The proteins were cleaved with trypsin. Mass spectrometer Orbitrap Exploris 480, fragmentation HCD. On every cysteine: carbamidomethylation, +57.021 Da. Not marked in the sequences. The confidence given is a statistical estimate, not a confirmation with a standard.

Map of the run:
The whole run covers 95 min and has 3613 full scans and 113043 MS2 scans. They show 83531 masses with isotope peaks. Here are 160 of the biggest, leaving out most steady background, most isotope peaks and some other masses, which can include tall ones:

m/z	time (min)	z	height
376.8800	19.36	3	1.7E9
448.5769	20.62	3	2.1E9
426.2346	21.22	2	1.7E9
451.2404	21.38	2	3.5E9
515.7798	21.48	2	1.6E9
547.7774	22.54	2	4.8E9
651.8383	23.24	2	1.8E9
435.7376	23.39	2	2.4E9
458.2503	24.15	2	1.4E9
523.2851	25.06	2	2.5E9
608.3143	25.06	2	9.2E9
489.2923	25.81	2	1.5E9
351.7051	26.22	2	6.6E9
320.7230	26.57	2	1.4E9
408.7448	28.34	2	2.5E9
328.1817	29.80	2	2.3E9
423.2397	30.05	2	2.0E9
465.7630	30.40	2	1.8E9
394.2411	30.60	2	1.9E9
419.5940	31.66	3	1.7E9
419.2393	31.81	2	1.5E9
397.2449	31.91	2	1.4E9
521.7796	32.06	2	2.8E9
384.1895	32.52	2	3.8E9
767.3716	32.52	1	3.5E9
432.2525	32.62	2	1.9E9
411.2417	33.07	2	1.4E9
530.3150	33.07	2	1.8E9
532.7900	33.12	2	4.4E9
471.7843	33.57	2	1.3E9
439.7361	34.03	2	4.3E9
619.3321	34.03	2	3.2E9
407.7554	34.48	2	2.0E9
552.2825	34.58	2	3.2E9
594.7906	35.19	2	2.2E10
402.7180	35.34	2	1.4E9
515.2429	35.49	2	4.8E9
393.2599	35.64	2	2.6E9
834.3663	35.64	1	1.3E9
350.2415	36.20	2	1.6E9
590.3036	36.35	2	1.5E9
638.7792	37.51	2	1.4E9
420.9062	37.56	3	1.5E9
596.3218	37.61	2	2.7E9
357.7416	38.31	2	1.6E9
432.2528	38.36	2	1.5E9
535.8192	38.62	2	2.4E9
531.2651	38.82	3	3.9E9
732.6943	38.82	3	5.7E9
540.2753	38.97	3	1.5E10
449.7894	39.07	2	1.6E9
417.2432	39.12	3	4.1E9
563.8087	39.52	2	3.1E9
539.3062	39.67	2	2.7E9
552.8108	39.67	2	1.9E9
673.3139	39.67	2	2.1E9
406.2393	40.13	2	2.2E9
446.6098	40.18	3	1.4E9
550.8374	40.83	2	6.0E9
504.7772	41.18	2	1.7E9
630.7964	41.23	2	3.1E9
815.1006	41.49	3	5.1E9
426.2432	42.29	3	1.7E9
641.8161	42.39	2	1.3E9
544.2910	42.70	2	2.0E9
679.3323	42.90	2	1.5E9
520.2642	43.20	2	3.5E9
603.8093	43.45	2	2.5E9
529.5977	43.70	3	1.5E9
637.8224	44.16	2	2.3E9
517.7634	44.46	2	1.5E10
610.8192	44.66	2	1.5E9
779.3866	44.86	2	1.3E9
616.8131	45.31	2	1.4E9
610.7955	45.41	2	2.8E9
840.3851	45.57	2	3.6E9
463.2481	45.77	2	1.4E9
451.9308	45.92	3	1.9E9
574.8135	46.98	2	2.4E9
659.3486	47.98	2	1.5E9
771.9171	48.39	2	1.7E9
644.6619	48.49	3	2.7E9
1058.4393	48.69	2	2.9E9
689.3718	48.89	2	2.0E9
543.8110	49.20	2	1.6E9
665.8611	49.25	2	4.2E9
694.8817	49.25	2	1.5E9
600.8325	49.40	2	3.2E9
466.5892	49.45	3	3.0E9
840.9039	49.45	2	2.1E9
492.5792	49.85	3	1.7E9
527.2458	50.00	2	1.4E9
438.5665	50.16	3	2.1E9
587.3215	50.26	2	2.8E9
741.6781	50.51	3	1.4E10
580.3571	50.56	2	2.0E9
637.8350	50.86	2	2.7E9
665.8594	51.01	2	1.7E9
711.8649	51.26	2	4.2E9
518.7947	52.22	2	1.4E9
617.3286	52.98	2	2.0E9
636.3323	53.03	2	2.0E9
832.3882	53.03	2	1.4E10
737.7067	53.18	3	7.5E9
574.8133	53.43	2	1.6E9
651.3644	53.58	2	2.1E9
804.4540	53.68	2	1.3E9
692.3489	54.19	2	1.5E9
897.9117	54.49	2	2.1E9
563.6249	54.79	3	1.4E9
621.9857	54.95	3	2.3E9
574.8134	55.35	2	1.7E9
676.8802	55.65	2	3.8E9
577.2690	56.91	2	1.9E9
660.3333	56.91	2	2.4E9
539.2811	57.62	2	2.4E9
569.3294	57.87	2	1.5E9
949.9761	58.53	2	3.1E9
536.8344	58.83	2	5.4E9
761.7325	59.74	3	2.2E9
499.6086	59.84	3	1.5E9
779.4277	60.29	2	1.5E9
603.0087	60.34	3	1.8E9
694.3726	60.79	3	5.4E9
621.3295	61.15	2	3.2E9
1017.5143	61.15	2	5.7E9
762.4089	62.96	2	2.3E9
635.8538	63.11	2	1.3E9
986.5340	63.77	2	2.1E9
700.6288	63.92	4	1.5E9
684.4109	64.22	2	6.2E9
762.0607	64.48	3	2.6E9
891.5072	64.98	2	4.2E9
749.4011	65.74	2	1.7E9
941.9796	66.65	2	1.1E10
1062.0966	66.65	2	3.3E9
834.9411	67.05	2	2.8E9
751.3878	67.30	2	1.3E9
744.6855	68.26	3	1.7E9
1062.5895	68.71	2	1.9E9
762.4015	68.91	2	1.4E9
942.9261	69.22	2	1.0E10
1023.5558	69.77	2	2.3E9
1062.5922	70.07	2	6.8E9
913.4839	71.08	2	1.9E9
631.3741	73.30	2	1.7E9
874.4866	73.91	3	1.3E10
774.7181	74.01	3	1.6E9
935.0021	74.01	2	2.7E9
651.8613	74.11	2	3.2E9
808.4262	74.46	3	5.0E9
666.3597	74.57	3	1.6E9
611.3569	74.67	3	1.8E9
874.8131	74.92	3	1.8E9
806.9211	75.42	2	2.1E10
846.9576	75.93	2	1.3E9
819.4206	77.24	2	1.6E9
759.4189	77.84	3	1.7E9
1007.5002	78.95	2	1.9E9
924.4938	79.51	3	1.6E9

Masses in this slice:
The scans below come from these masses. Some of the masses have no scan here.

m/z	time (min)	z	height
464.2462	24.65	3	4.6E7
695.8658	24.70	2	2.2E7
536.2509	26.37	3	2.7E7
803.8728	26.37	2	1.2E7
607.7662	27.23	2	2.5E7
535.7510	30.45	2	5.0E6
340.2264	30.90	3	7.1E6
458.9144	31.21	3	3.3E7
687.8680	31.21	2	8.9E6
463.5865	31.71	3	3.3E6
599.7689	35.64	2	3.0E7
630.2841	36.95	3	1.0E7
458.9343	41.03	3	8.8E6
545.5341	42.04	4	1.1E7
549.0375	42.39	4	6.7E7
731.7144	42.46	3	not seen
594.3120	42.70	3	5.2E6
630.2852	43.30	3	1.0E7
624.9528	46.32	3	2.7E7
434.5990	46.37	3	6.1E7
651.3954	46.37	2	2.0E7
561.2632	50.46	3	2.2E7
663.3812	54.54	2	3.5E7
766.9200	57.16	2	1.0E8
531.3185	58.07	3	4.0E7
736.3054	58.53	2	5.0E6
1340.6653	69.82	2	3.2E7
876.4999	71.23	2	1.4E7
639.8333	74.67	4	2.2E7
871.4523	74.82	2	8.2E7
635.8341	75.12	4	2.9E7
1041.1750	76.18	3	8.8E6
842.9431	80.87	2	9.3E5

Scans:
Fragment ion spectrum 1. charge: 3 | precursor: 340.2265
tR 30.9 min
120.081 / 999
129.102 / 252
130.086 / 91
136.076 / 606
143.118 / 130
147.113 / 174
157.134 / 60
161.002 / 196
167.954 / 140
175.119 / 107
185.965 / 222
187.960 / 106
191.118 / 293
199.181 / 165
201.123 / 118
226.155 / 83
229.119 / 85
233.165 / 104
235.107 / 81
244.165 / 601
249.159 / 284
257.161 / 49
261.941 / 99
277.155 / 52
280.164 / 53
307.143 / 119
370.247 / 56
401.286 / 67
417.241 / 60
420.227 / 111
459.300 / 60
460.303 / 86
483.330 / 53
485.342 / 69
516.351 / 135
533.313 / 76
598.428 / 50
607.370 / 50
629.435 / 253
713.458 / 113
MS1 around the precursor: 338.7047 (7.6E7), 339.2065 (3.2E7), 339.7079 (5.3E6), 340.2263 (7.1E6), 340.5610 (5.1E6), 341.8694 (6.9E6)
Peptide matches:
1. KLKEFLIK	25%
Peak labels:
m/z 120.081: imm F
m/z 129.102: y1-H2O
m/z 130.086: y1-NH3
m/z 147.113: y1

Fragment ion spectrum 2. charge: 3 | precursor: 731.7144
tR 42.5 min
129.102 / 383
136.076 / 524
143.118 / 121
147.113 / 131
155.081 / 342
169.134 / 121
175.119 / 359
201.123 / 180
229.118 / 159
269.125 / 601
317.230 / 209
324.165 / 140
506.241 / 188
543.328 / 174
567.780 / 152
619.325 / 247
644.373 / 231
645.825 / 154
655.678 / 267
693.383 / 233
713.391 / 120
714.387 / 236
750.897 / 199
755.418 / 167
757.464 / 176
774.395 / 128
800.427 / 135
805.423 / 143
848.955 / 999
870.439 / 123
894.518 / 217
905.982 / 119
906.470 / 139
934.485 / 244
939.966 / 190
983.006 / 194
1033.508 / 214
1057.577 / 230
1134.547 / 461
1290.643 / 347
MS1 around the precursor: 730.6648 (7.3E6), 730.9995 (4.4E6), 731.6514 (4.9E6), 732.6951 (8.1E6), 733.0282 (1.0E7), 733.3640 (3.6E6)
Peptide matches:
1. IDPGNPVDTNIYHLTPEK(+14.02)R	85%
Peak labels:
m/z 136.076: imm Y
m/z 155.081: int PG
m/z 175.119: y1
m/z 201.123: a2
m/z 229.118: b2
m/z 269.125: int PGN
m/z 317.230: y2
m/z 543.328: y4
m/z 644.373: y5
m/z 655.678: y17+++
m/z 693.383: y11++
m/z 750.897: y12++
m/z 757.464: y6
m/z 800.427: y13++
m/z 848.955: y14++
m/z 894.518: y7
m/z 905.982: y15++
m/z 934.485: y16++
m/z 983.006: y17++
m/z 1057.577: y8

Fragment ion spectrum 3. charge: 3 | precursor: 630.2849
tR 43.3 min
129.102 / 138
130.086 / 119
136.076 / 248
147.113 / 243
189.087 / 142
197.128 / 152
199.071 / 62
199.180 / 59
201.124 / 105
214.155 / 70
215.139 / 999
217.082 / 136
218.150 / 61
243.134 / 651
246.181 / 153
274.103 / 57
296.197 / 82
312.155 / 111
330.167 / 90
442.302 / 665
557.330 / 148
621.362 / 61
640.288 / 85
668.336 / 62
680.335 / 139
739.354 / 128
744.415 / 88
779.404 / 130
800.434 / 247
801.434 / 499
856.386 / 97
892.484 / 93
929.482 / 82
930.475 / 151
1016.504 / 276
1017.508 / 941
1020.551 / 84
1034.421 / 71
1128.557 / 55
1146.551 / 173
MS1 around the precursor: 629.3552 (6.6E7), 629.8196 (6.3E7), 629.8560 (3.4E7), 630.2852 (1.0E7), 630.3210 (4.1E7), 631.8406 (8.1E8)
Peptide matches:
1. M(+15.99)GHAGAVVYMGMGTFESK	90%
Peak labels:
m/z 129.102: y1-H2O
m/z 130.086: y1-NH3
m/z 136.076: imm Y
m/z 147.113: y1
m/z 640.288: b7
m/z 739.354: b8
m/z 856.386: y8

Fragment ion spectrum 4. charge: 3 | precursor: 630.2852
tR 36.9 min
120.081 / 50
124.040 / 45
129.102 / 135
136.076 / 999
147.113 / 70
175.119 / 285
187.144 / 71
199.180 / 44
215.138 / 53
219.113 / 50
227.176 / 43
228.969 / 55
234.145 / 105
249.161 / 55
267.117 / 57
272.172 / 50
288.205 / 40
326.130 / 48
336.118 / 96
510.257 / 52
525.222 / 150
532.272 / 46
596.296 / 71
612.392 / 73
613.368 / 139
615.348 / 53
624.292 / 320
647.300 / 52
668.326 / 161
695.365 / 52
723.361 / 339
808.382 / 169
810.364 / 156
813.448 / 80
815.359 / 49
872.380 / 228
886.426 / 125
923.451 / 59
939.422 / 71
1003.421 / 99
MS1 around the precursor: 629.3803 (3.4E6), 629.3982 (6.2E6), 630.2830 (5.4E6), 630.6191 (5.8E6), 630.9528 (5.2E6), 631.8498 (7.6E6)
Peptide matches:
1. MGHAGAVVYMGM(+15.99)GTFESK	99%
Peak labels:
m/z 120.081: imm F
m/z 129.102: y1-H2O
m/z 136.076: imm Y
m/z 147.113: y1
m/z 234.145: y2
m/z 326.130: b3
m/z 510.257: y4
m/z 525.222: b6
m/z 596.296: a7
m/z 624.292: b7
m/z 668.326: y6
m/z 695.365: a8
m/z 723.361: b8
m/z 808.382: y8-CH4SO
m/z 815.359: y7
m/z 872.380: y8
m/z 886.426: b9
m/z 939.422: y9-CH4SO
m/z 1003.421: y9

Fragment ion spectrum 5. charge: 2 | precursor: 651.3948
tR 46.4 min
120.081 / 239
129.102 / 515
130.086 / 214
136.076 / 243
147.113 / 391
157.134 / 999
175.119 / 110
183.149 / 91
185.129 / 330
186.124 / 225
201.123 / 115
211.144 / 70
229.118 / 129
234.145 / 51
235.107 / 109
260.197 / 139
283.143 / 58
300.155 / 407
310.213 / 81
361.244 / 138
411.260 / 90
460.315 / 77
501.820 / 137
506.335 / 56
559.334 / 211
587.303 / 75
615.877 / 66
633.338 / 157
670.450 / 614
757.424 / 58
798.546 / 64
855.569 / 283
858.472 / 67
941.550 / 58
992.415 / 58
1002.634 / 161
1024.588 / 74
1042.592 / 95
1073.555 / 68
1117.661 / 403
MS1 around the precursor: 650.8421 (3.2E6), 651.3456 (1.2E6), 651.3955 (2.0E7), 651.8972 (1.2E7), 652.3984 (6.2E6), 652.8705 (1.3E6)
Peptide matches:
1. AIDFGKPIITVK	99%
Peak labels:
m/z 120.081: imm F
m/z 129.102: y1-H2O
m/z 130.086: y1-NH3
m/z 147.113: y1
m/z 157.134: a2
m/z 183.149: int PI-CO
m/z 185.129: b2
m/z 186.124: int GK
m/z 201.123: int TV
m/z 211.144: int PI
m/z 229.118: int ID
m/z 300.155: b3
m/z 460.315: y4
m/z 501.820: y9++
m/z 559.334: y10++
m/z 615.877: y11++
m/z 670.450: y6
m/z 798.546: y7
m/z 855.569: y8
m/z 1002.634: y9
m/z 1117.661: y10

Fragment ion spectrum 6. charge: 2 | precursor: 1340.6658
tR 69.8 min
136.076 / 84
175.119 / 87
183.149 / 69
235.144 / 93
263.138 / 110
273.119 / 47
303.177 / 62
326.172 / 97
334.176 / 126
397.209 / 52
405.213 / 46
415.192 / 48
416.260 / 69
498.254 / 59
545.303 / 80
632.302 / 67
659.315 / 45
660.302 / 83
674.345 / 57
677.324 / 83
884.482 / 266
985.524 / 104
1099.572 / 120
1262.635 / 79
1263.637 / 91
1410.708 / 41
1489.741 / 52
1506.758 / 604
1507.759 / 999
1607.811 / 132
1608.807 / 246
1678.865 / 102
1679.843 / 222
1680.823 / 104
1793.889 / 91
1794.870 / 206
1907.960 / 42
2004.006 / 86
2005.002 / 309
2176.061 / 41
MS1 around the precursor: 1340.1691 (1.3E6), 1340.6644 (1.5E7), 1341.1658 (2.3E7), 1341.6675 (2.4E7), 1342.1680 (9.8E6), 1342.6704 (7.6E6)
Peptide matches: none found

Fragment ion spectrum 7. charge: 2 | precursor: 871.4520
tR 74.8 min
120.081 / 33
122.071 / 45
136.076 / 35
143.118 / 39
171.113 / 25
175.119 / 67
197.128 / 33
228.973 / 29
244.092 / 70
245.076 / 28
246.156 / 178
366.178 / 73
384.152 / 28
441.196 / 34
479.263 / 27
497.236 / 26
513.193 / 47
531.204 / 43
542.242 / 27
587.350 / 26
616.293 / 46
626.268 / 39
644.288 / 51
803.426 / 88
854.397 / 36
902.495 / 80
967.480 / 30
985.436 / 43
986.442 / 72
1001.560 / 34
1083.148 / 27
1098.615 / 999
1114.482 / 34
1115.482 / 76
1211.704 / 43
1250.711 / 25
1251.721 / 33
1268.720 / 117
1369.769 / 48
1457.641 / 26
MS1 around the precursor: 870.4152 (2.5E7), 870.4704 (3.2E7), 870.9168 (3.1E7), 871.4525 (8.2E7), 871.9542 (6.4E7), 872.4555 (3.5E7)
Peptide matches:
1. AGDETGLPVVSEILDAR	99%
Peak labels:
m/z 143.118: int GL-CO
m/z 171.113: int GL
m/z 175.119: y1
m/z 197.128: int PV
m/z 244.092: b3
m/z 245.076: int DE
m/z 246.156: y2
m/z 513.193: b6-H2O
m/z 531.204: b6
m/z 587.350: y5
m/z 616.293: a7
m/z 644.288: b7
m/z 803.426: y7
m/z 902.495: y8
m/z 1001.560: y9
m/z 1098.615: y10
m/z 1211.704: y11
m/z 1250.711: y12-H2O
m/z 1251.721: y12-H2O isotope
m/z 1268.720: y12
m/z 1369.769: y13

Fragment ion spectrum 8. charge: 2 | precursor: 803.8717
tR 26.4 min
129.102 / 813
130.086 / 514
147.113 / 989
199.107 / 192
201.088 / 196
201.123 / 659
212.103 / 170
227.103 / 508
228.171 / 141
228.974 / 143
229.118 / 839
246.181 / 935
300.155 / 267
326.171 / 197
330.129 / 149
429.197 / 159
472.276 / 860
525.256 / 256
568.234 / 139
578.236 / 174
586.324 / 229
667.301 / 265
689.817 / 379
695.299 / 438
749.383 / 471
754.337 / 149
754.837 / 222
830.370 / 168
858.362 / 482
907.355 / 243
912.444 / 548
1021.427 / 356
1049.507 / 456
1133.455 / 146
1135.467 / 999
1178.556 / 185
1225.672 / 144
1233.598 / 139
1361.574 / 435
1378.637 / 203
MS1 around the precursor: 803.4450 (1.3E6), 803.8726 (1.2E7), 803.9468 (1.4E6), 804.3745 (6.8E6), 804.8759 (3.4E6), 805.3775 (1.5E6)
Peptide matches:
1. VEAEEHYYNPEVK	99%
Peak labels:
m/z 129.102: y1-H2O
m/z 130.086: y1-NH3
m/z 147.113: y1
m/z 199.107: int PE-CO
m/z 201.088: int EA
m/z 201.123: a2
m/z 212.103: int NP
m/z 227.103: int PE
m/z 228.171: y2-H2O
m/z 229.118: b2
m/z 246.181: y2
m/z 300.155: b3
m/z 326.171: int PEV
m/z 330.129: int EAE
m/z 429.197: b4
m/z 472.276: y4
m/z 525.256: y8++
m/z 568.234: b9++
m/z 578.236: int HYYN
m/z 586.324: y5
m/z 667.301: a6
m/z 689.817: y11++
m/z 695.299: b6
m/z 749.383: y6
m/z 754.337: y12++
m/z 754.837: y12++ isotope
m/z 830.370: a7
m/z 858.362: b7
m/z 912.444: y7
m/z 1021.427: b8
m/z 1049.507: y8
m/z 1135.467: b9
m/z 1178.556: y9
m/z 1361.574: b11
m/z 1378.637: y11

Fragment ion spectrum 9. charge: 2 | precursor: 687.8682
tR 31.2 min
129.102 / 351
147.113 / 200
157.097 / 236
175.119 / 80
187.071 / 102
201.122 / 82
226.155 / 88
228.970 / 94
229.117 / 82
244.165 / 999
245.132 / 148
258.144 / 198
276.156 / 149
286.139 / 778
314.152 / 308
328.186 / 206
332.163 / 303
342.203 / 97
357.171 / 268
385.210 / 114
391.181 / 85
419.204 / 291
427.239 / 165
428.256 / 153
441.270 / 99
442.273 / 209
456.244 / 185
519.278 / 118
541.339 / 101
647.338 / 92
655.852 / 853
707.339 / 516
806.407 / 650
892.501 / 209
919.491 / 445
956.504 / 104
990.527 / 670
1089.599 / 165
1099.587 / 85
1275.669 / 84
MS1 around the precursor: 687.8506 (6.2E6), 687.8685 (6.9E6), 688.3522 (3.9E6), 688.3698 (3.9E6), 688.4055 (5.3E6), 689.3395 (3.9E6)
Peptide matches:
1. VGEVAIVGMKDEK	99%
Peak labels:
m/z 129.102: a2
m/z 147.113: y1
m/z 157.097: b2
m/z 187.071: int GE
m/z 201.122: int EV-CO
m/z 229.117: int EV
m/z 258.144: a3
m/z 276.156: y2
m/z 286.139: b3
m/z 385.210: b4
m/z 391.181: y3
m/z 456.244: b5
m/z 519.278: y4
m/z 707.339: y6
m/z 806.407: y7
m/z 919.491: y8
m/z 990.527: y9
m/z 1089.599: y10
m/z 1099.587: b11
m/z 1275.669: y12

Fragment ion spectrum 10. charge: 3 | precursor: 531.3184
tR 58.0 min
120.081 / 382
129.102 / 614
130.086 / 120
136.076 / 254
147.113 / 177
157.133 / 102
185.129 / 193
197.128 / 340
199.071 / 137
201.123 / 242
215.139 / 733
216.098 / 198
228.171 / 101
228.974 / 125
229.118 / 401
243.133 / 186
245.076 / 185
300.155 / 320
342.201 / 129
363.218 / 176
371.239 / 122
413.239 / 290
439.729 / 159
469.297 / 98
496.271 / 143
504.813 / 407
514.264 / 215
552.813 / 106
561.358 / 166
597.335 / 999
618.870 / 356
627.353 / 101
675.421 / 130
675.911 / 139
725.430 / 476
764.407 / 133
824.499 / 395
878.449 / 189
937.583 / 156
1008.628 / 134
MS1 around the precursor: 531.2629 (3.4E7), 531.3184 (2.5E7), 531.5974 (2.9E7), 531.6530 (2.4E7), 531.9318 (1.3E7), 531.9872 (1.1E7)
Peptide matches:
1. EIIDIALVKPEVPR	99%
Peak labels:
m/z 157.133: int IA-CO
m/z 185.129: int IA
m/z 197.128: int VP
m/z 201.123: int ID-CO
m/z 215.139: a2
m/z 228.171: int VK
m/z 229.118: int ID
m/z 243.133: b2
m/z 300.155: int DIA
m/z 342.201: int IID
m/z 363.218: y6++
m/z 371.239: y3
m/z 413.239: int IDIA
m/z 469.297: y8++
m/z 504.813: y9++
m/z 561.358: y10++
m/z 597.335: y5
m/z 618.870: y11++
m/z 675.421: y12++
m/z 725.430: y6
m/z 824.499: y7
m/z 937.583: y8
m/z 1008.628: y9

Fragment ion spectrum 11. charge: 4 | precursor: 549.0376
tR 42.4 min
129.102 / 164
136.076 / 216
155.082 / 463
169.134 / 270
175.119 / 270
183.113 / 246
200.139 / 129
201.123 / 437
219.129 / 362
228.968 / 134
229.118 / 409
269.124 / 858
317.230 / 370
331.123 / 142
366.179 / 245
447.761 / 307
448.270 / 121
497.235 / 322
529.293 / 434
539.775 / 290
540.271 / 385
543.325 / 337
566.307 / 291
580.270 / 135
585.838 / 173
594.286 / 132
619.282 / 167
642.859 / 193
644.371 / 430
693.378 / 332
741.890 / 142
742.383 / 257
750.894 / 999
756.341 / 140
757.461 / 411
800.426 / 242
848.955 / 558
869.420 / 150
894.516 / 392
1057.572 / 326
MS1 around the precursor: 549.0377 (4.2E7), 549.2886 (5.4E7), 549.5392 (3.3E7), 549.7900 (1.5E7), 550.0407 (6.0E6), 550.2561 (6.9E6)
The same neutral mass as scan 2, at another charge and at about the same time. Shared peaks include scan 2's y5, y6, y7, y8, y11++, y12++, y13++ and y14++.
Peptide matches:
1. IDPGNPVDTNIYHLTPEK(+14.02)R	85%
Peak labels:
m/z 136.076: imm Y
m/z 155.082: int PG
m/z 175.119: y1
m/z 201.123: a2
m/z 229.118: b2
m/z 269.124: int PGN
m/z 317.230: y2
m/z 331.123: int DTN
m/z 366.179: int PGNP
m/z 447.761: y7++
m/z 497.235: b5
m/z 529.293: y8++
m/z 543.325: y4
m/z 566.307: y14+++
m/z 580.270: int PGNPVD
m/z 585.838: y9++
m/z 594.286: b6
m/z 642.859: y10++
m/z 644.371: y5
m/z 693.378: y11++
m/z 741.890: y12-H2O++
m/z 742.383: y12-NH3++
m/z 750.894: y12++
m/z 757.461: y6
m/z 800.426: y13++
m/z 848.955: y14++
m/z 894.516: y7
m/z 1057.572: y8

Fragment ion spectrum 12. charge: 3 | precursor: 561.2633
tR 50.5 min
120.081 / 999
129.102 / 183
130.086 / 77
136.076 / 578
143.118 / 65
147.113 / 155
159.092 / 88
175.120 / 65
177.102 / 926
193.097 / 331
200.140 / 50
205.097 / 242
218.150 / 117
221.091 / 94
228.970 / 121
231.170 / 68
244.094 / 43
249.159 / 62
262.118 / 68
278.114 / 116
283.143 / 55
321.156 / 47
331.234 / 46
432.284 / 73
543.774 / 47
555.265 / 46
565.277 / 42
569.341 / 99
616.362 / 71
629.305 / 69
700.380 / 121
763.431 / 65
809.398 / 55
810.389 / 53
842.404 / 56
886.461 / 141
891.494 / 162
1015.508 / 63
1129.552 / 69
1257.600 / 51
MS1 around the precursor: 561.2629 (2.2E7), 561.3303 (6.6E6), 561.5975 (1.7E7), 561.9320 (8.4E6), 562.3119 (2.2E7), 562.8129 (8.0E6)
Peptide matches:
1. GFGYGANEWMHTLAK	99%
Peak labels:
m/z 120.081: imm F
m/z 129.102: y1-H2O
m/z 130.086: y1-NH3
m/z 136.076: imm Y
m/z 147.113: y1
m/z 159.092: imm W
m/z 177.102: a2
m/z 193.097: int GY-CO
m/z 200.140: y2-H2O
m/z 205.097: b2
m/z 218.150: y2
m/z 221.091: int GY
m/z 244.094: int NE
m/z 262.118: b3
m/z 278.114: int GYG
m/z 331.234: y3
m/z 432.284: y4
m/z 555.265: p-H2O+++
m/z 565.277: y9++
m/z 569.341: y5
m/z 629.305: y11++
m/z 700.380: y6
m/z 886.461: y7
m/z 1015.508: y8
m/z 1129.552: y9
m/z 1257.600: y11

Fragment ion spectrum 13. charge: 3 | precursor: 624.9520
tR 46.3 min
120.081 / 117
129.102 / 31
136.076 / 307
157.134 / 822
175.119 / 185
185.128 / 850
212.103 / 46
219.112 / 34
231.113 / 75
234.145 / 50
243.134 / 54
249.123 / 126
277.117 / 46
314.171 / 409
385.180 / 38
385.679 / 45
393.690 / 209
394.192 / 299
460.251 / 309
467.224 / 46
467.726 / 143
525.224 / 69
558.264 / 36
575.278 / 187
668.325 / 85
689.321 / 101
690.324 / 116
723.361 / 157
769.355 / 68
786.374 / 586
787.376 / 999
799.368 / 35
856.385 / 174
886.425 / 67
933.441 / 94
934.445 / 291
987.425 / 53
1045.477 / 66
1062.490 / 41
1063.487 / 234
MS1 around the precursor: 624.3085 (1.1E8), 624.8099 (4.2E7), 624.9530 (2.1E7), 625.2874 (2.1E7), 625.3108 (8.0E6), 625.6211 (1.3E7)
Compared with scan 4, this peptide measures about 16.00 Da lighter. Shared peaks include that scan's b6, b8, b9, y2 and y6. Moved by the same mass: scan 4's y7 to 799.368, y8 to 856.385, y9 to 987.425.
Peptide matches:
1. MGHAGAVVYMGMGTFESK	90%
Peak labels:
m/z 120.081: imm F
m/z 129.102: y1-H2O
m/z 136.076: imm Y
m/z 234.145: y2
m/z 525.224: b6
m/z 668.325: y6
m/z 723.361: b8
m/z 799.368: y7
m/z 856.385: y8
m/z 886.425: b9
m/z 987.425: y9

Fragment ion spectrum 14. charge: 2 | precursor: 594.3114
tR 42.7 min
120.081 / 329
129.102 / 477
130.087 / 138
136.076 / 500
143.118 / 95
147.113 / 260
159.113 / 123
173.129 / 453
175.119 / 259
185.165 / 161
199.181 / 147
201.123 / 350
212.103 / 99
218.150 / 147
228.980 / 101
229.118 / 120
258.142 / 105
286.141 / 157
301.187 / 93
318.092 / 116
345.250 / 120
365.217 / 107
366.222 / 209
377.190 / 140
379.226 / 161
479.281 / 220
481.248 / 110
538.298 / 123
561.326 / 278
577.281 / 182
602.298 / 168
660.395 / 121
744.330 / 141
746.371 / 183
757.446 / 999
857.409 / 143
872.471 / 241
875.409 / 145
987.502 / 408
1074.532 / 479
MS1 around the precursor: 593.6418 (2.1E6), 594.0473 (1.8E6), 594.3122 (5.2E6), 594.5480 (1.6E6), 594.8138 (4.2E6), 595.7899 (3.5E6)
Peptide matches:
1. ISDDPLSEALK	98%
Peak labels:
m/z 129.102: y1-H2O
m/z 130.087: y1-NH3
m/z 147.113: y1
m/z 173.129: a2
m/z 201.123: b2
m/z 318.092: int SDD
m/z 379.226: y7++
m/z 660.395: y6
m/z 757.446: y7
m/z 872.471: y8
m/z 987.502: y9
m/z 1074.532: y10

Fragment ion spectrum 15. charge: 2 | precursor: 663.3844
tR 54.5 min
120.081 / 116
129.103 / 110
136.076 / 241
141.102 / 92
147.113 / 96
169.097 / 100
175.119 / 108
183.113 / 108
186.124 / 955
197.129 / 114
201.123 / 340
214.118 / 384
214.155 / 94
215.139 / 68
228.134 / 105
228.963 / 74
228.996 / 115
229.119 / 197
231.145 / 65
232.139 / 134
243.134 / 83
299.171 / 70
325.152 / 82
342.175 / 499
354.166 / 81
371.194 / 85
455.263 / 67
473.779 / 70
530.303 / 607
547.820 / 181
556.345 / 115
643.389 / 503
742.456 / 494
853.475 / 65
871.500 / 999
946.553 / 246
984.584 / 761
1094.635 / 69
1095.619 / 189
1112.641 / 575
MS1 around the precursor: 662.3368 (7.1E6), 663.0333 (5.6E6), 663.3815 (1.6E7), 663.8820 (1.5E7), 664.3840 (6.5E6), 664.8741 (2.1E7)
Peptide matches:
1. NVQIEVLGQIGR	90%
Peak labels:
m/z 175.119: y1
m/z 186.124: a2
m/z 201.123: int EV-CO
m/z 214.118: b2
m/z 215.139: int IE-CO
m/z 228.134: int VQ
m/z 229.119: int EV
m/z 232.139: y2
m/z 243.134: int IE
m/z 299.171: int LGQ
m/z 325.152: b3-NH3
m/z 342.175: b3
m/z 371.194: int QIE
m/z 455.263: b4
m/z 530.303: y5
m/z 547.820: y10-H2O++
m/z 643.389: y6
m/z 742.456: y7
m/z 853.475: b8
m/z 871.500: y8
m/z 984.584: y9
m/z 1095.619: y10-NH3
m/z 1112.641: y10

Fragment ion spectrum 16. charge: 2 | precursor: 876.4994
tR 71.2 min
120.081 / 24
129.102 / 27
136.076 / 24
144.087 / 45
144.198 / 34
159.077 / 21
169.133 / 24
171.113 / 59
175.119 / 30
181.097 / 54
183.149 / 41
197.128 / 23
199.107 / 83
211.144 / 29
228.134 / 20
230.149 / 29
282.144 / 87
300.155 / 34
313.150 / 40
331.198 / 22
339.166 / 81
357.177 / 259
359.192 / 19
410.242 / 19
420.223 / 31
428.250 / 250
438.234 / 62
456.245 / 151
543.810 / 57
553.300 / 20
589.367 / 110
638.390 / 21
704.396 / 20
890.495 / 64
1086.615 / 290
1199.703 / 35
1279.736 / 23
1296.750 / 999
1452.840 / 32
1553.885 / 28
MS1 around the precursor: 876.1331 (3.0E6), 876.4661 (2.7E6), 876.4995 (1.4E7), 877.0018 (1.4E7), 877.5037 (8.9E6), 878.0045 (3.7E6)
Peptide matches:
1. PTTGVPLPVSVDSLITR	99%
Peak labels:
m/z 159.077: int TG
m/z 169.133: int VP-CO
m/z 171.113: a2
m/z 175.119: y1
m/z 181.097: b2-H2O
m/z 183.149: int PL-CO
m/z 197.128: int VP
m/z 199.107: b2
m/z 211.144: int PL
m/z 282.144: b3-H2O
m/z 300.155: b3
m/z 339.166: b4-H2O
m/z 357.177: b4
m/z 359.192: int TTGV
m/z 428.250: a5
m/z 438.234: b5-H2O
m/z 456.245: b5
m/z 543.810: y10++
m/z 553.300: b6
m/z 589.367: y5
m/z 704.396: y6
m/z 890.495: y8
m/z 1086.615: y10
m/z 1199.703: y11
m/z 1279.736: y12-NH3
m/z 1296.750: y12
m/z 1452.840: y14
m/z 1553.885: y15

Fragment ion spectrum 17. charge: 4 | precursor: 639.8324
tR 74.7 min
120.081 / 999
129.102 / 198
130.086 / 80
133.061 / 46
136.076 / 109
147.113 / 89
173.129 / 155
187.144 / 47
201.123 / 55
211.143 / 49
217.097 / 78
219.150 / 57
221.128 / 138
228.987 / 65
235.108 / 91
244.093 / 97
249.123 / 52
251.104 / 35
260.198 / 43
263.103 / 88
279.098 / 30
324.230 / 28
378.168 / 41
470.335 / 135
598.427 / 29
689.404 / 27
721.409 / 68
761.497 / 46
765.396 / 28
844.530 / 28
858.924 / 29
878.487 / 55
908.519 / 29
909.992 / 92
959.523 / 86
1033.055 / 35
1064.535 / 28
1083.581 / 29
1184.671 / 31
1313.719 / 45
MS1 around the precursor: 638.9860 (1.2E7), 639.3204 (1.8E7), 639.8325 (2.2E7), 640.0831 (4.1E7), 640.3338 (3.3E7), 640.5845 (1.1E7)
Peptide matches:
1. FDQTFVDYVKEYLM(+15.99)YKPLIK	99%
Peak labels:
m/z 120.081: imm F
m/z 129.102: y1-H2O
m/z 130.086: y1-NH3
m/z 136.076: imm Y
m/z 147.113: y1
m/z 187.144: y3++
m/z 211.143: int PL
m/z 221.128: int TF-CO
m/z 235.108: a2
m/z 244.093: int DQ
m/z 249.123: int TF
m/z 251.104: int DY-CO
m/z 260.198: y2
m/z 263.103: b2
m/z 279.098: int DY
m/z 324.230: int PLI
m/z 378.168: int VDY
m/z 470.335: y4
m/z 598.427: y5
m/z 721.409: y11++
m/z 761.497: y6
m/z 844.530: y7-CH4SO
m/z 908.519: y7
m/z 909.992: y14++
m/z 959.523: y15++
m/z 1033.055: y16++
m/z 1083.581: y17++
m/z 1184.671: y9
m/z 1313.719: y10

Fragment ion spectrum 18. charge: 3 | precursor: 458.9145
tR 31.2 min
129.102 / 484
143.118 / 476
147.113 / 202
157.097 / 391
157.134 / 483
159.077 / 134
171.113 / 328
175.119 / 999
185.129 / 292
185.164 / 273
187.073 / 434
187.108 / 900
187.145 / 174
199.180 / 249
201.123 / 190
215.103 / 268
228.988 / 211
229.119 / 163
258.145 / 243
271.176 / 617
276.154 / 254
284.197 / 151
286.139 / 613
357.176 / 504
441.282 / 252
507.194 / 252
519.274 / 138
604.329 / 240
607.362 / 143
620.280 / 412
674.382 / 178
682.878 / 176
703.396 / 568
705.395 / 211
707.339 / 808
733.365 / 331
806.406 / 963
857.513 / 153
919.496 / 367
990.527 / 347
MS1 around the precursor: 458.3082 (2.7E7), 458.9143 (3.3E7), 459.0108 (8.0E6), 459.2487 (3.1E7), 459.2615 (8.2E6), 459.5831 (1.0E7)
Same neutral mass as scan 9, in a different charge state and at about the same time. Shared peaks include that scan's b3, y1, y2, y4, y6, y7, y8 and y9.
Peptide matches:
1. VGEVAIVGMKDEK	99%
Peak labels:
m/z 129.102: a2
m/z 147.113: y1
m/z 157.097: b2
m/z 258.145: a3
m/z 276.154: y2
m/z 284.197: int VAI
m/z 286.139: b3
m/z 357.176: int GEVA
m/z 519.274: y4
m/z 707.339: y6
m/z 806.406: y7
m/z 919.496: y8
m/z 990.527: y9

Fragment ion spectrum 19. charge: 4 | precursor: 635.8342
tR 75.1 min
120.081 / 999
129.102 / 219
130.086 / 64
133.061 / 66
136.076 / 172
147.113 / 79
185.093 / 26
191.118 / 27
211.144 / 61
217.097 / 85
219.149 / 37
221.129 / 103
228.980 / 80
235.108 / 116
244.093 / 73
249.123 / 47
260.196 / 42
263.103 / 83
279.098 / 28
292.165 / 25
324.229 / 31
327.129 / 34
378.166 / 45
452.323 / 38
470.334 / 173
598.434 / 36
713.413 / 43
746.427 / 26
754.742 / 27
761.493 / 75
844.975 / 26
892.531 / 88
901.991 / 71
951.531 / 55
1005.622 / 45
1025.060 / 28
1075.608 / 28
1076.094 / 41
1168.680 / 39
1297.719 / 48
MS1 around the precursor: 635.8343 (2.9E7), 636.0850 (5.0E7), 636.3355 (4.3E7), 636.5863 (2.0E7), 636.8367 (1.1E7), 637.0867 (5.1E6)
Against scan 17, this peptide measures about 15.99 Da lighter. Shared peaks include that scan's b2, y1, y2, y4, y5 and y6. Moved by the same mass, divided by the ion's charge: that scan's y7 to 892.531, y9 to 1168.680, y10 to 1297.719, y11++ to 713.413, y14++ to 901.991.
Peptide matches:
1. FDQTFVDYVKEYLMYKPLIK	99%
Peak labels:
m/z 120.081: imm F
m/z 129.102: y1-H2O
m/z 130.086: y1-NH3
m/z 136.076: imm Y
m/z 147.113: y1
m/z 211.144: int PL
m/z 221.129: int TF-CO
m/z 235.108: a2
m/z 244.093: int DQ
m/z 249.123: int TF
m/z 260.196: y2
m/z 263.103: b2
m/z 279.098: int DY
m/z 292.165: int YK
m/z 324.229: int PLI
m/z 378.166: int VDY
m/z 452.323: y4-H2O
m/z 470.334: y4
m/z 598.434: y5
m/z 713.413: y11++
m/z 761.493: y6
m/z 892.531: y7
m/z 901.991: y14++
m/z 951.531: y15++
m/z 1005.622: y8
m/z 1025.060: y16++
m/z 1168.680: y9
m/z 1297.719: y10

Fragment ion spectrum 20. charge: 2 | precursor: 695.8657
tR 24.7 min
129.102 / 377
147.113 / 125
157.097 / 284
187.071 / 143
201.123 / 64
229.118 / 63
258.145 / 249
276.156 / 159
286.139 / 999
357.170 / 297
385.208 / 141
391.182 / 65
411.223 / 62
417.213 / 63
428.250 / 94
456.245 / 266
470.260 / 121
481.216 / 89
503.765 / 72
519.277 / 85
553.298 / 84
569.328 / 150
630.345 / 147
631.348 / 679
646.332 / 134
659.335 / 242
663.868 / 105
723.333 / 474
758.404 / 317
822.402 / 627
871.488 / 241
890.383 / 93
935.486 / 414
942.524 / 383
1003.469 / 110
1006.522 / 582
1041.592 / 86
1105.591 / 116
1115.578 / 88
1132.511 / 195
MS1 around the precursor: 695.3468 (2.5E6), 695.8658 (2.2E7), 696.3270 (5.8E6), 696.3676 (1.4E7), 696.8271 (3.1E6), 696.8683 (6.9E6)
Compared with scan 9, the neutral mass is about 15.99 Da heavier. Recurring here: scan 9's b2, b3, b4, b5, y1, y2, y3 and y4. Shifted by that mass: that scan's b11 to 1115.578, y6 to 723.333, y7 to 822.402, y8 to 935.486, y9 to 1006.522.
Peptide matches:
1. VGEVAIVGM(+15.99)KDEK	99%
Peak labels:
m/z 129.102: a2
m/z 147.113: y1
m/z 157.097: b2
m/z 187.071: int GE
m/z 201.123: int EV-CO
m/z 229.118: int EV
m/z 258.145: a3
m/z 276.156: y2
m/z 286.139: b3
m/z 385.208: b4
m/z 391.182: y3
m/z 417.213: int IVGM(+15.99)
m/z 428.250: a5
m/z 456.245: b5
m/z 503.765: y9++
m/z 519.277: y4
m/z 553.298: y10++
m/z 569.328: b6
m/z 646.332: y12++
m/z 659.335: y6-CH4SO
m/z 663.868: p-CH4SO++
m/z 723.333: y6
m/z 758.404: y7-CH4SO
m/z 822.402: y7
m/z 871.488: y8-CH4SO
m/z 935.486: y8
m/z 942.524: y9-CH4SO
m/z 1006.522: y9
m/z 1041.592: y10-CH4SO
m/z 1105.591: y10
m/z 1115.578: b11

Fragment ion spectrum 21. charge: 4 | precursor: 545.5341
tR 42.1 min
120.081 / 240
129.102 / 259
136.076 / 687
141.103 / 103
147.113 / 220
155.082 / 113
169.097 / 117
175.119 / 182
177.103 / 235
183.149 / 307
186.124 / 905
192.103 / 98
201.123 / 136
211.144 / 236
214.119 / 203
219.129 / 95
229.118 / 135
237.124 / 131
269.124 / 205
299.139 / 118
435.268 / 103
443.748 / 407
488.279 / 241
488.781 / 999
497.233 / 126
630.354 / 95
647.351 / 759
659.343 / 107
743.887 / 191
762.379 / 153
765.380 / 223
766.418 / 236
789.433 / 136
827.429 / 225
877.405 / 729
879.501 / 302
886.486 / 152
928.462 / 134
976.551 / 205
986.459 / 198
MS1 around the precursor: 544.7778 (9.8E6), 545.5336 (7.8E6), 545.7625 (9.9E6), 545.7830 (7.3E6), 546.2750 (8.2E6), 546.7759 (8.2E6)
Against scan 11, this peptide measures about 14.01 Da lighter. Shared peaks include that scan's b2, b5 and y1. Moved by the same mass, divided by the ion's charge: scan 11's y5 to 630.354, y12++ to 743.887.
Peptide matches:
1. IDPGNPVDTNIYHLTPEKR	90%
Peak labels:
m/z 136.076: imm Y
m/z 175.119: y1
m/z 201.123: a2
m/z 229.118: b2
m/z 497.233: b5
m/z 630.354: y5
m/z 743.887: y12++

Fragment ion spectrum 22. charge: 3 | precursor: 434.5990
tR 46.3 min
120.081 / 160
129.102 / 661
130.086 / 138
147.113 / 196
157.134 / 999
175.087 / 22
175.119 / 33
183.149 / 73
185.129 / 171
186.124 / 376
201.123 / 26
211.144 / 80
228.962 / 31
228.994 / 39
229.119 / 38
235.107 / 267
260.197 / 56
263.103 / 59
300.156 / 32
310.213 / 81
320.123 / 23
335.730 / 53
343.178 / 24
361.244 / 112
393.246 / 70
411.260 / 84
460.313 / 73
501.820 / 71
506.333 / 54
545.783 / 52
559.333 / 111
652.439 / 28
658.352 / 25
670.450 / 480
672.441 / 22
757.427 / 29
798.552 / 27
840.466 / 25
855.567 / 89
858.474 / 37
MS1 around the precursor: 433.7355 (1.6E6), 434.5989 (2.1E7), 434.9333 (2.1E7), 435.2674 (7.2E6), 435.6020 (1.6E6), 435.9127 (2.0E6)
Same neutral mass as scan 5, in a different charge state and at about the same time. Shared peaks include that scan's b3, y1, y4, y6, y7, y8, y9++ and y10++.
Peptide matches:
1. AIDFGKPIITVK	99%
Peak labels:
m/z 120.081: imm F
m/z 129.102: y1-H2O
m/z 130.086: y1-NH3
m/z 147.113: y1
m/z 157.134: a2
m/z 183.149: int PI-CO
m/z 185.129: b2
m/z 186.124: int GK
m/z 201.123: int TV
m/z 211.144: int PI
m/z 229.119: int ID
m/z 235.107: int DF-CO
m/z 263.103: int DF
m/z 300.156: b3
m/z 320.123: int DFG
m/z 335.730: y6++
m/z 460.313: y4
m/z 501.820: y9++
m/z 559.333: y10++
m/z 652.439: y6-H2O
m/z 670.450: y6
m/z 798.552: y7
m/z 855.567: y8

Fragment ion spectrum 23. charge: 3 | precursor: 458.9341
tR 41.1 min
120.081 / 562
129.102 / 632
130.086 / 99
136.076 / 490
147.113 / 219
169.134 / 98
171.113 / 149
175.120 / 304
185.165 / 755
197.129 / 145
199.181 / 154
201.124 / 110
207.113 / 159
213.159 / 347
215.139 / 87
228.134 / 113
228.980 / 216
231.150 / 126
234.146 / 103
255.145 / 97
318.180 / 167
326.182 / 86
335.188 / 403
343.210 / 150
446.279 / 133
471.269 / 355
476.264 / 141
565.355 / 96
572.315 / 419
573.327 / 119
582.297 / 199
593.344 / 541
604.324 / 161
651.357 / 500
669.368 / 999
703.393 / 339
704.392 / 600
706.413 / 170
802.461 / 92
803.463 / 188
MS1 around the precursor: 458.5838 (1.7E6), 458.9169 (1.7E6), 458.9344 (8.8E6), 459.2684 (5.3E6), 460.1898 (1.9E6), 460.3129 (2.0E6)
Peptide matches:
1. KFVAFIPTQAPR	99%
Peak labels:
m/z 120.081: imm F
m/z 171.113: int VA
m/z 175.120: y1
m/z 255.145: y2-NH3
m/z 318.180: int FVA
m/z 326.182: y3-NH3
m/z 335.188: y6++
m/z 343.210: y3
m/z 446.279: b4
m/z 471.269: y4
m/z 572.315: y5
m/z 593.344: b5
m/z 651.357: y6-H2O
m/z 669.368: y6

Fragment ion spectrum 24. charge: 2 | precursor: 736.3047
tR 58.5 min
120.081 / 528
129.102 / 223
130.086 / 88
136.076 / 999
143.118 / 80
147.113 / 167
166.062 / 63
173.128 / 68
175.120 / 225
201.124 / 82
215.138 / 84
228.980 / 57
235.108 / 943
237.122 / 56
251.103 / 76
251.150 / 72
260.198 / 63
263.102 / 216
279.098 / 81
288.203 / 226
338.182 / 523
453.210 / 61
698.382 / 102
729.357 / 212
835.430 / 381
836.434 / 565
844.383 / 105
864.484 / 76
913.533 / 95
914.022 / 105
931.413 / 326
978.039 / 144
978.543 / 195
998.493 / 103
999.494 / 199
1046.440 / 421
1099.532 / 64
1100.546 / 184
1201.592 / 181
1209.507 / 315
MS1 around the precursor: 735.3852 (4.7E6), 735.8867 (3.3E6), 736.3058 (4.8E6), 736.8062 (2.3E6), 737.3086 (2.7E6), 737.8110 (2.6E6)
Peptide matches:
1. DFYDSDYIDYR	99%
Peak labels:
m/z 120.081: imm F
m/z 136.076: imm Y
m/z 175.120: y1
m/z 235.108: a2
m/z 251.103: int YD-CO
m/z 263.102: b2
m/z 279.098: int YD
m/z 338.182: y2
m/z 453.210: y3
m/z 729.357: y5
m/z 844.383: y6
m/z 931.413: y7
m/z 1046.440: y8
m/z 1209.507: y9

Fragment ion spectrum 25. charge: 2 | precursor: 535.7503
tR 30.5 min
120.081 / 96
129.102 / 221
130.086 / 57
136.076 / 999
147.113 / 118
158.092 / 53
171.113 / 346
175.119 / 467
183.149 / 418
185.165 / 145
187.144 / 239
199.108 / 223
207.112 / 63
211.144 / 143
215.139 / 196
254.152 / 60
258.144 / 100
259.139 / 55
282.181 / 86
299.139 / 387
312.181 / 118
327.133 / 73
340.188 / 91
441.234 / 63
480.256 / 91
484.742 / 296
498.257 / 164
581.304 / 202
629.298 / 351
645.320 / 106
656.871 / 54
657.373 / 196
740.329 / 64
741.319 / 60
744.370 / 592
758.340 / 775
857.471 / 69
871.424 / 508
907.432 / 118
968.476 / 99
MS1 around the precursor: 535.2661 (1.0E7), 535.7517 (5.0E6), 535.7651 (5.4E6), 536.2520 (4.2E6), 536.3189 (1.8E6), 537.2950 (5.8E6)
Peptide matches:
1. YYYTAYAR	99%
Peak labels:
m/z 136.076: imm Y
m/z 158.092: y1-NH3
m/z 175.119: y1
m/z 299.139: a2
m/z 327.133: b2
m/z 480.256: y4
m/z 581.304: y5
m/z 744.370: y6
m/z 907.432: y7

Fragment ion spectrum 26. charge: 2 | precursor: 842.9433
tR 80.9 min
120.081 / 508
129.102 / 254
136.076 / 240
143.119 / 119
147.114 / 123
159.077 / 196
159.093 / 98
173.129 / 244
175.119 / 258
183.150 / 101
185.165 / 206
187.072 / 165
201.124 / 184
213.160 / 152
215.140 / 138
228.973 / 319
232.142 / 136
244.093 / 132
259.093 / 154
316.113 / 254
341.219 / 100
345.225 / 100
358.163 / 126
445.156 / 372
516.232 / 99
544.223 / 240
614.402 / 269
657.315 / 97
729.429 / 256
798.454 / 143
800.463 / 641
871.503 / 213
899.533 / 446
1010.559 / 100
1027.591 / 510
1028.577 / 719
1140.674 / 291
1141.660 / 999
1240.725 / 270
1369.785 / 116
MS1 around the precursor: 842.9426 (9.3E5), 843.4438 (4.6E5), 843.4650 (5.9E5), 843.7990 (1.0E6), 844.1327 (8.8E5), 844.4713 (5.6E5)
Peptide matches:
1. DAEEVLEVADAVVLGR	99%
Peak labels:
m/z 159.077: a2
m/z 175.119: y1
m/z 185.165: int VL-CO
m/z 187.072: b2
m/z 213.160: int VL
m/z 232.142: y2
m/z 259.093: int EE
m/z 316.113: b3
m/z 345.225: y3
m/z 358.163: int EEV
m/z 445.156: b4
m/z 516.232: a5
m/z 544.223: b5
m/z 614.402: y6
m/z 657.315: b6
m/z 729.429: y7
m/z 800.463: y8
m/z 899.533: y9
m/z 1010.559: y10-H2O
m/z 1028.577: y10
m/z 1141.660: y11
m/z 1240.725: y12
m/z 1369.785: y13

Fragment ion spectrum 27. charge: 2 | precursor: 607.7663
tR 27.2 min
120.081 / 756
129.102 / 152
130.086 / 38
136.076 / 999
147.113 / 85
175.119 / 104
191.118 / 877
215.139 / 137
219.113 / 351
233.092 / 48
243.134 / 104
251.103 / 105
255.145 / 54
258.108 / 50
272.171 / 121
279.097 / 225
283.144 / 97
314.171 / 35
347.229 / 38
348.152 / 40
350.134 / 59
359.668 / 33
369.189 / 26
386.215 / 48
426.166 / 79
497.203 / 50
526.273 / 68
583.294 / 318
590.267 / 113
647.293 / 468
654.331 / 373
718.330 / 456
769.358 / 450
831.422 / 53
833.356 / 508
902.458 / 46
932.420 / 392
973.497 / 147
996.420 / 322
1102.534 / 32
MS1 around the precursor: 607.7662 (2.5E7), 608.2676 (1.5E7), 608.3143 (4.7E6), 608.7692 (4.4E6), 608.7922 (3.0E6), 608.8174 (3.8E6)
Peptide matches:
1. AFYDAGGM(+15.99)NPR	99%
Peak labels:
m/z 120.081: imm F
m/z 136.076: imm Y
m/z 175.119: y1
m/z 191.118: a2
m/z 219.113: b2
m/z 251.103: int YD-CO
m/z 255.145: y2-NH3
m/z 272.171: y2
m/z 279.097: int YD
m/z 350.134: int YDA
m/z 359.668: y7++
m/z 369.189: y3-NH3
m/z 386.215: y3
m/z 426.166: int FYD
m/z 497.203: b4
m/z 526.273: y5-CH4SO
m/z 583.294: y6-CH4SO
m/z 590.267: y5
m/z 647.293: y6
m/z 654.331: y7-CH4SO
m/z 718.330: y7
m/z 769.358: y8-CH4SO
m/z 833.356: y8
m/z 932.420: y9-CH4SO
m/z 996.420: y9

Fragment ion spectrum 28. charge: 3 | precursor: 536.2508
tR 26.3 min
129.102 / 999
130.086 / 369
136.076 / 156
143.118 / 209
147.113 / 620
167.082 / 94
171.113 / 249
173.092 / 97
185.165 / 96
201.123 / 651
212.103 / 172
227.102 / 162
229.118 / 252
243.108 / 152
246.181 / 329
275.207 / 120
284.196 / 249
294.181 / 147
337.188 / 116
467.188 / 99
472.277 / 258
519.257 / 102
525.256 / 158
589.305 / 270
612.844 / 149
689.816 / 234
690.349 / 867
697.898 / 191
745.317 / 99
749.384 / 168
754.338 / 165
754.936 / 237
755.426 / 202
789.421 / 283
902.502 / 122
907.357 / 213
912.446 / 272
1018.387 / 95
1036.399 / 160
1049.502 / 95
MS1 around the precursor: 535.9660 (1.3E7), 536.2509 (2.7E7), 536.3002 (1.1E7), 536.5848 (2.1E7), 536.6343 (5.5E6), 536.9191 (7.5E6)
Same neutral mass as scan 8, in a different charge state and at about the same time. The peaks in common include scan 8's y2, y4, y6, y7, y8, y8++, y11++ and y12++.
Peptide matches:
1. VEAEEHYYNPEVK	99%
Peak labels:
m/z 129.102: y1-H2O
m/z 130.086: y1-NH3
m/z 136.076: imm Y
m/z 147.113: y1
m/z 201.123: a2
m/z 229.118: b2
m/z 246.181: y2
m/z 467.188: int AEEH
m/z 472.277: y4
m/z 525.256: y8++
m/z 689.816: y11++
m/z 749.384: y6
m/z 754.338: y12++
m/z 912.446: y7
m/z 1049.502: y8

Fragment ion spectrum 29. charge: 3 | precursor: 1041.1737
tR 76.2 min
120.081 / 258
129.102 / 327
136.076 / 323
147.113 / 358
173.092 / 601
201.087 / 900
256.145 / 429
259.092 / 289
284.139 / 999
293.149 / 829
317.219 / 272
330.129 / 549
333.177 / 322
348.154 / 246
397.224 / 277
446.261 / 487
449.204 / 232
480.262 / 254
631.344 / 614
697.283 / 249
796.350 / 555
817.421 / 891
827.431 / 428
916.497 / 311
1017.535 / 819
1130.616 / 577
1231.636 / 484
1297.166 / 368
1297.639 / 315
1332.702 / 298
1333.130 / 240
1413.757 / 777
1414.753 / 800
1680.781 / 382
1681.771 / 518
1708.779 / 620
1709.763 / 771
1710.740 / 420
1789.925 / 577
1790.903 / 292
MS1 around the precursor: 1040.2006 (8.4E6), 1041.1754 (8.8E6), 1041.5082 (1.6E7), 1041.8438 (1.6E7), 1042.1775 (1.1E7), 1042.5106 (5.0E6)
Peptide matches:
1. AEEEAMSNAFFREPVPWITVWGQIADK	90%
Peak labels:
m/z 120.081: imm F
m/z 129.102: y1-H2O
m/z 147.113: y1
m/z 173.092: a2
m/z 201.087: b2
m/z 256.145: int PW-CO
m/z 259.092: int EE
m/z 284.139: int PW
m/z 330.129: b3
m/z 333.177: y3
m/z 397.224: int PWI
m/z 446.261: y4
m/z 480.262: int PVPW
m/z 631.344: y6
m/z 796.350: b14-H2O++
m/z 817.421: y7
m/z 916.497: y8
m/z 1017.535: y9
m/z 1130.616: y10
m/z 1413.757: y12
m/z 1414.753: y12 isotope
m/z 1680.781: a15
m/z 1681.771: a15 isotope
m/z 1708.779: b15

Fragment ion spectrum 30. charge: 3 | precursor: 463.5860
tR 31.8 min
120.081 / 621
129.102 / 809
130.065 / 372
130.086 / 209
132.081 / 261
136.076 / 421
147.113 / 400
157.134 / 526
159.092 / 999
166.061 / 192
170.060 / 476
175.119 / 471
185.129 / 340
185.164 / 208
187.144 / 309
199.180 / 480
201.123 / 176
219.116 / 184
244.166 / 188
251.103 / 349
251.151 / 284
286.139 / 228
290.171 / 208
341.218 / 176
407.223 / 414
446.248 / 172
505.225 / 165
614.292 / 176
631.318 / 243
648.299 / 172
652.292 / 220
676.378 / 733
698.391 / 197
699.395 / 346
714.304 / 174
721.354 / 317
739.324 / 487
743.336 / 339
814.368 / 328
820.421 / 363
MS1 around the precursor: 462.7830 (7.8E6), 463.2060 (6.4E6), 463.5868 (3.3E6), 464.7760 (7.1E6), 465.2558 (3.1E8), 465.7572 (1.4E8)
Peptide matches:
1. VGEVAIVGMKDE(+14.02)K	30%
2. VGEVAIVGMK(+14.02)DEK	5%
These differ only in where the modification sits.
Peak labels under the best match:
m/z 129.102: a2
m/z 130.086: y1-NH3
m/z 147.113: y1
m/z 286.139: b3
m/z 290.171: y2
m/z 721.354: y6
m/z 820.421: y7

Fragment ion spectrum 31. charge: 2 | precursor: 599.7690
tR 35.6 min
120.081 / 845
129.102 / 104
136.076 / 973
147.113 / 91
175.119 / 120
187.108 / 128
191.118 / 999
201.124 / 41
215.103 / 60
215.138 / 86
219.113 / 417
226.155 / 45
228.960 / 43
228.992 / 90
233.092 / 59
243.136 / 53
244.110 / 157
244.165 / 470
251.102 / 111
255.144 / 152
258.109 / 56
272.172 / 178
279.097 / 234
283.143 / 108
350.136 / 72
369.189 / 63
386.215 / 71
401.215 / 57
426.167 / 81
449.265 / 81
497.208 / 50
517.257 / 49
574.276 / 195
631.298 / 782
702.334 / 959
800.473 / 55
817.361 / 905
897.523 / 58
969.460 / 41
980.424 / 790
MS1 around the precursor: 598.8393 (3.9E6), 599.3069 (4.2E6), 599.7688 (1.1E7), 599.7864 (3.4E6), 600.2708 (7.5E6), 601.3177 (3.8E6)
Compared with scan 27, this peptide measures about 15.99 Da lighter. The peaks in common include that scan's b2, b4, y1, y2 and y3. Moved by the same mass: scan 27's y5 to 574.276, y6 to 631.298, y7 to 702.334, y8 to 817.361, y9 to 980.424.
Peptide matches:
1. AFYDAGGMNPR	99%
Peak labels:
m/z 120.081: imm F
m/z 136.076: imm Y
m/z 175.119: y1
m/z 191.118: a2
m/z 219.113: b2
m/z 251.102: int YD-CO
m/z 255.144: y2-NH3
m/z 272.172: y2
m/z 279.097: int YD
m/z 350.136: int YDA
m/z 369.189: y3-NH3
m/z 386.215: y3
m/z 426.167: int FYD
m/z 497.208: b4
m/z 517.257: y4
m/z 574.276: y5
m/z 631.298: y6
m/z 702.334: y7
m/z 817.361: y8
m/z 980.424: y9

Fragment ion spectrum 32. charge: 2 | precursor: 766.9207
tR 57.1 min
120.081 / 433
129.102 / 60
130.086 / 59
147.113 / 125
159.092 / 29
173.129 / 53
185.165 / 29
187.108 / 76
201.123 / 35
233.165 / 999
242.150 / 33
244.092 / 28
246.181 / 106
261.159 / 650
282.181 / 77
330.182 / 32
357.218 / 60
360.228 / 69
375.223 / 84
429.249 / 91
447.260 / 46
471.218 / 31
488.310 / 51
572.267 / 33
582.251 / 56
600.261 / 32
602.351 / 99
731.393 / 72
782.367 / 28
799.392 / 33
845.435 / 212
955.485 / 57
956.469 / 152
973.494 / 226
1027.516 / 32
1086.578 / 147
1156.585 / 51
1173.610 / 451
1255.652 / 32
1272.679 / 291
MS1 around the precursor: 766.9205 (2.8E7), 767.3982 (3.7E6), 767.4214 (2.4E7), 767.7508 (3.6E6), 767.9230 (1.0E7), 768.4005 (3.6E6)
Peptide matches:
1. FIVSLQNENIEVK	99%
Peak labels:
m/z 120.081: imm F
m/z 129.102: y1-H2O
m/z 130.086: y1-NH3
m/z 147.113: y1
m/z 173.129: int SL-CO
m/z 187.108: int VS
m/z 201.123: int SL
m/z 233.165: a2
m/z 242.150: int LQ
m/z 244.092: int NE
m/z 246.181: y2
m/z 261.159: b2
m/z 360.228: b3
m/z 375.223: y3
m/z 429.249: b4-H2O
m/z 447.260: b4
m/z 471.218: int NENI
m/z 488.310: y4
m/z 602.351: y5
m/z 731.393: y6
m/z 845.435: y7
m/z 955.485: y8-H2O
m/z 956.469: y8-NH3
m/z 973.494: y8
m/z 1027.516: b9-H2O
m/z 1086.578: y9
m/z 1156.585: y10-NH3
m/z 1173.610: y10
m/z 1255.652: y11-NH3
m/z 1272.679: y11

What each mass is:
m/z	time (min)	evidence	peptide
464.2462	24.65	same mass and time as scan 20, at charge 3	VGEVAIVGM(+15.99)KDEK
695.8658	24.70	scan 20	VGEVAIVGM(+15.99)KDEK
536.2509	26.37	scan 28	VEAEEHYYNPEVK
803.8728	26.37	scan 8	VEAEEHYYNPEVK
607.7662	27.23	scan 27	AFYDAGGM(+15.99)NPR
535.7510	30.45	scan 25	YYYTAYAR
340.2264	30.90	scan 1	KLKEFLIK (only a guess)
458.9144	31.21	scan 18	VGEVAIVGMKDEK
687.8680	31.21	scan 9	VGEVAIVGMKDEK
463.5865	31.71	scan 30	VGEVAIVGMKDE(+14.02)K (only a guess)
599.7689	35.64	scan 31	AFYDAGGMNPR
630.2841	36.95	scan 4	MGHAGAVVYMGM(+15.99)GTFESK
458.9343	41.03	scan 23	KFVAFIPTQAPR
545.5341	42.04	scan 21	IDPGNPVDTNIYHLTPEKR
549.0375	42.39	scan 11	IDPGNPVDTNIYHLTPEK(+14.02)R
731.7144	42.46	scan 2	IDPGNPVDTNIYHLTPEK(+14.02)R
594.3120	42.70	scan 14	ISDDPLSEALK
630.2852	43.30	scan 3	M(+15.99)GHAGAVVYMGMGTFESK
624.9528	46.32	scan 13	MGHAGAVVYMGMGTFESK
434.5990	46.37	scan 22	AIDFGKPIITVK
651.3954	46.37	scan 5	AIDFGKPIITVK
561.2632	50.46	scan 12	GFGYGANEWMHTLAK
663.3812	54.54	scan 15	NVQIEVLGQIGR
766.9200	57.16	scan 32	FIVSLQNENIEVK
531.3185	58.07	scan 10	EIIDIALVKPEVPR
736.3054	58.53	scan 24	DFYDSDYIDYR
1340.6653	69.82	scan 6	no label
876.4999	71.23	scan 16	PTTGVPLPVSVDSLITR
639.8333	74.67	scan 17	FDQTFVDYVKEYLM(+15.99)YKPLIK
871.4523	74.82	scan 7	AGDETGLPVVSEILDAR
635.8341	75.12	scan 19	FDQTFVDYVKEYLMYKPLIK
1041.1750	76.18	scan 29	AEEEAMSNAFFREPVPWITVWGQIADK
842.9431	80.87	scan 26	DAEEVLEVADAVVLGR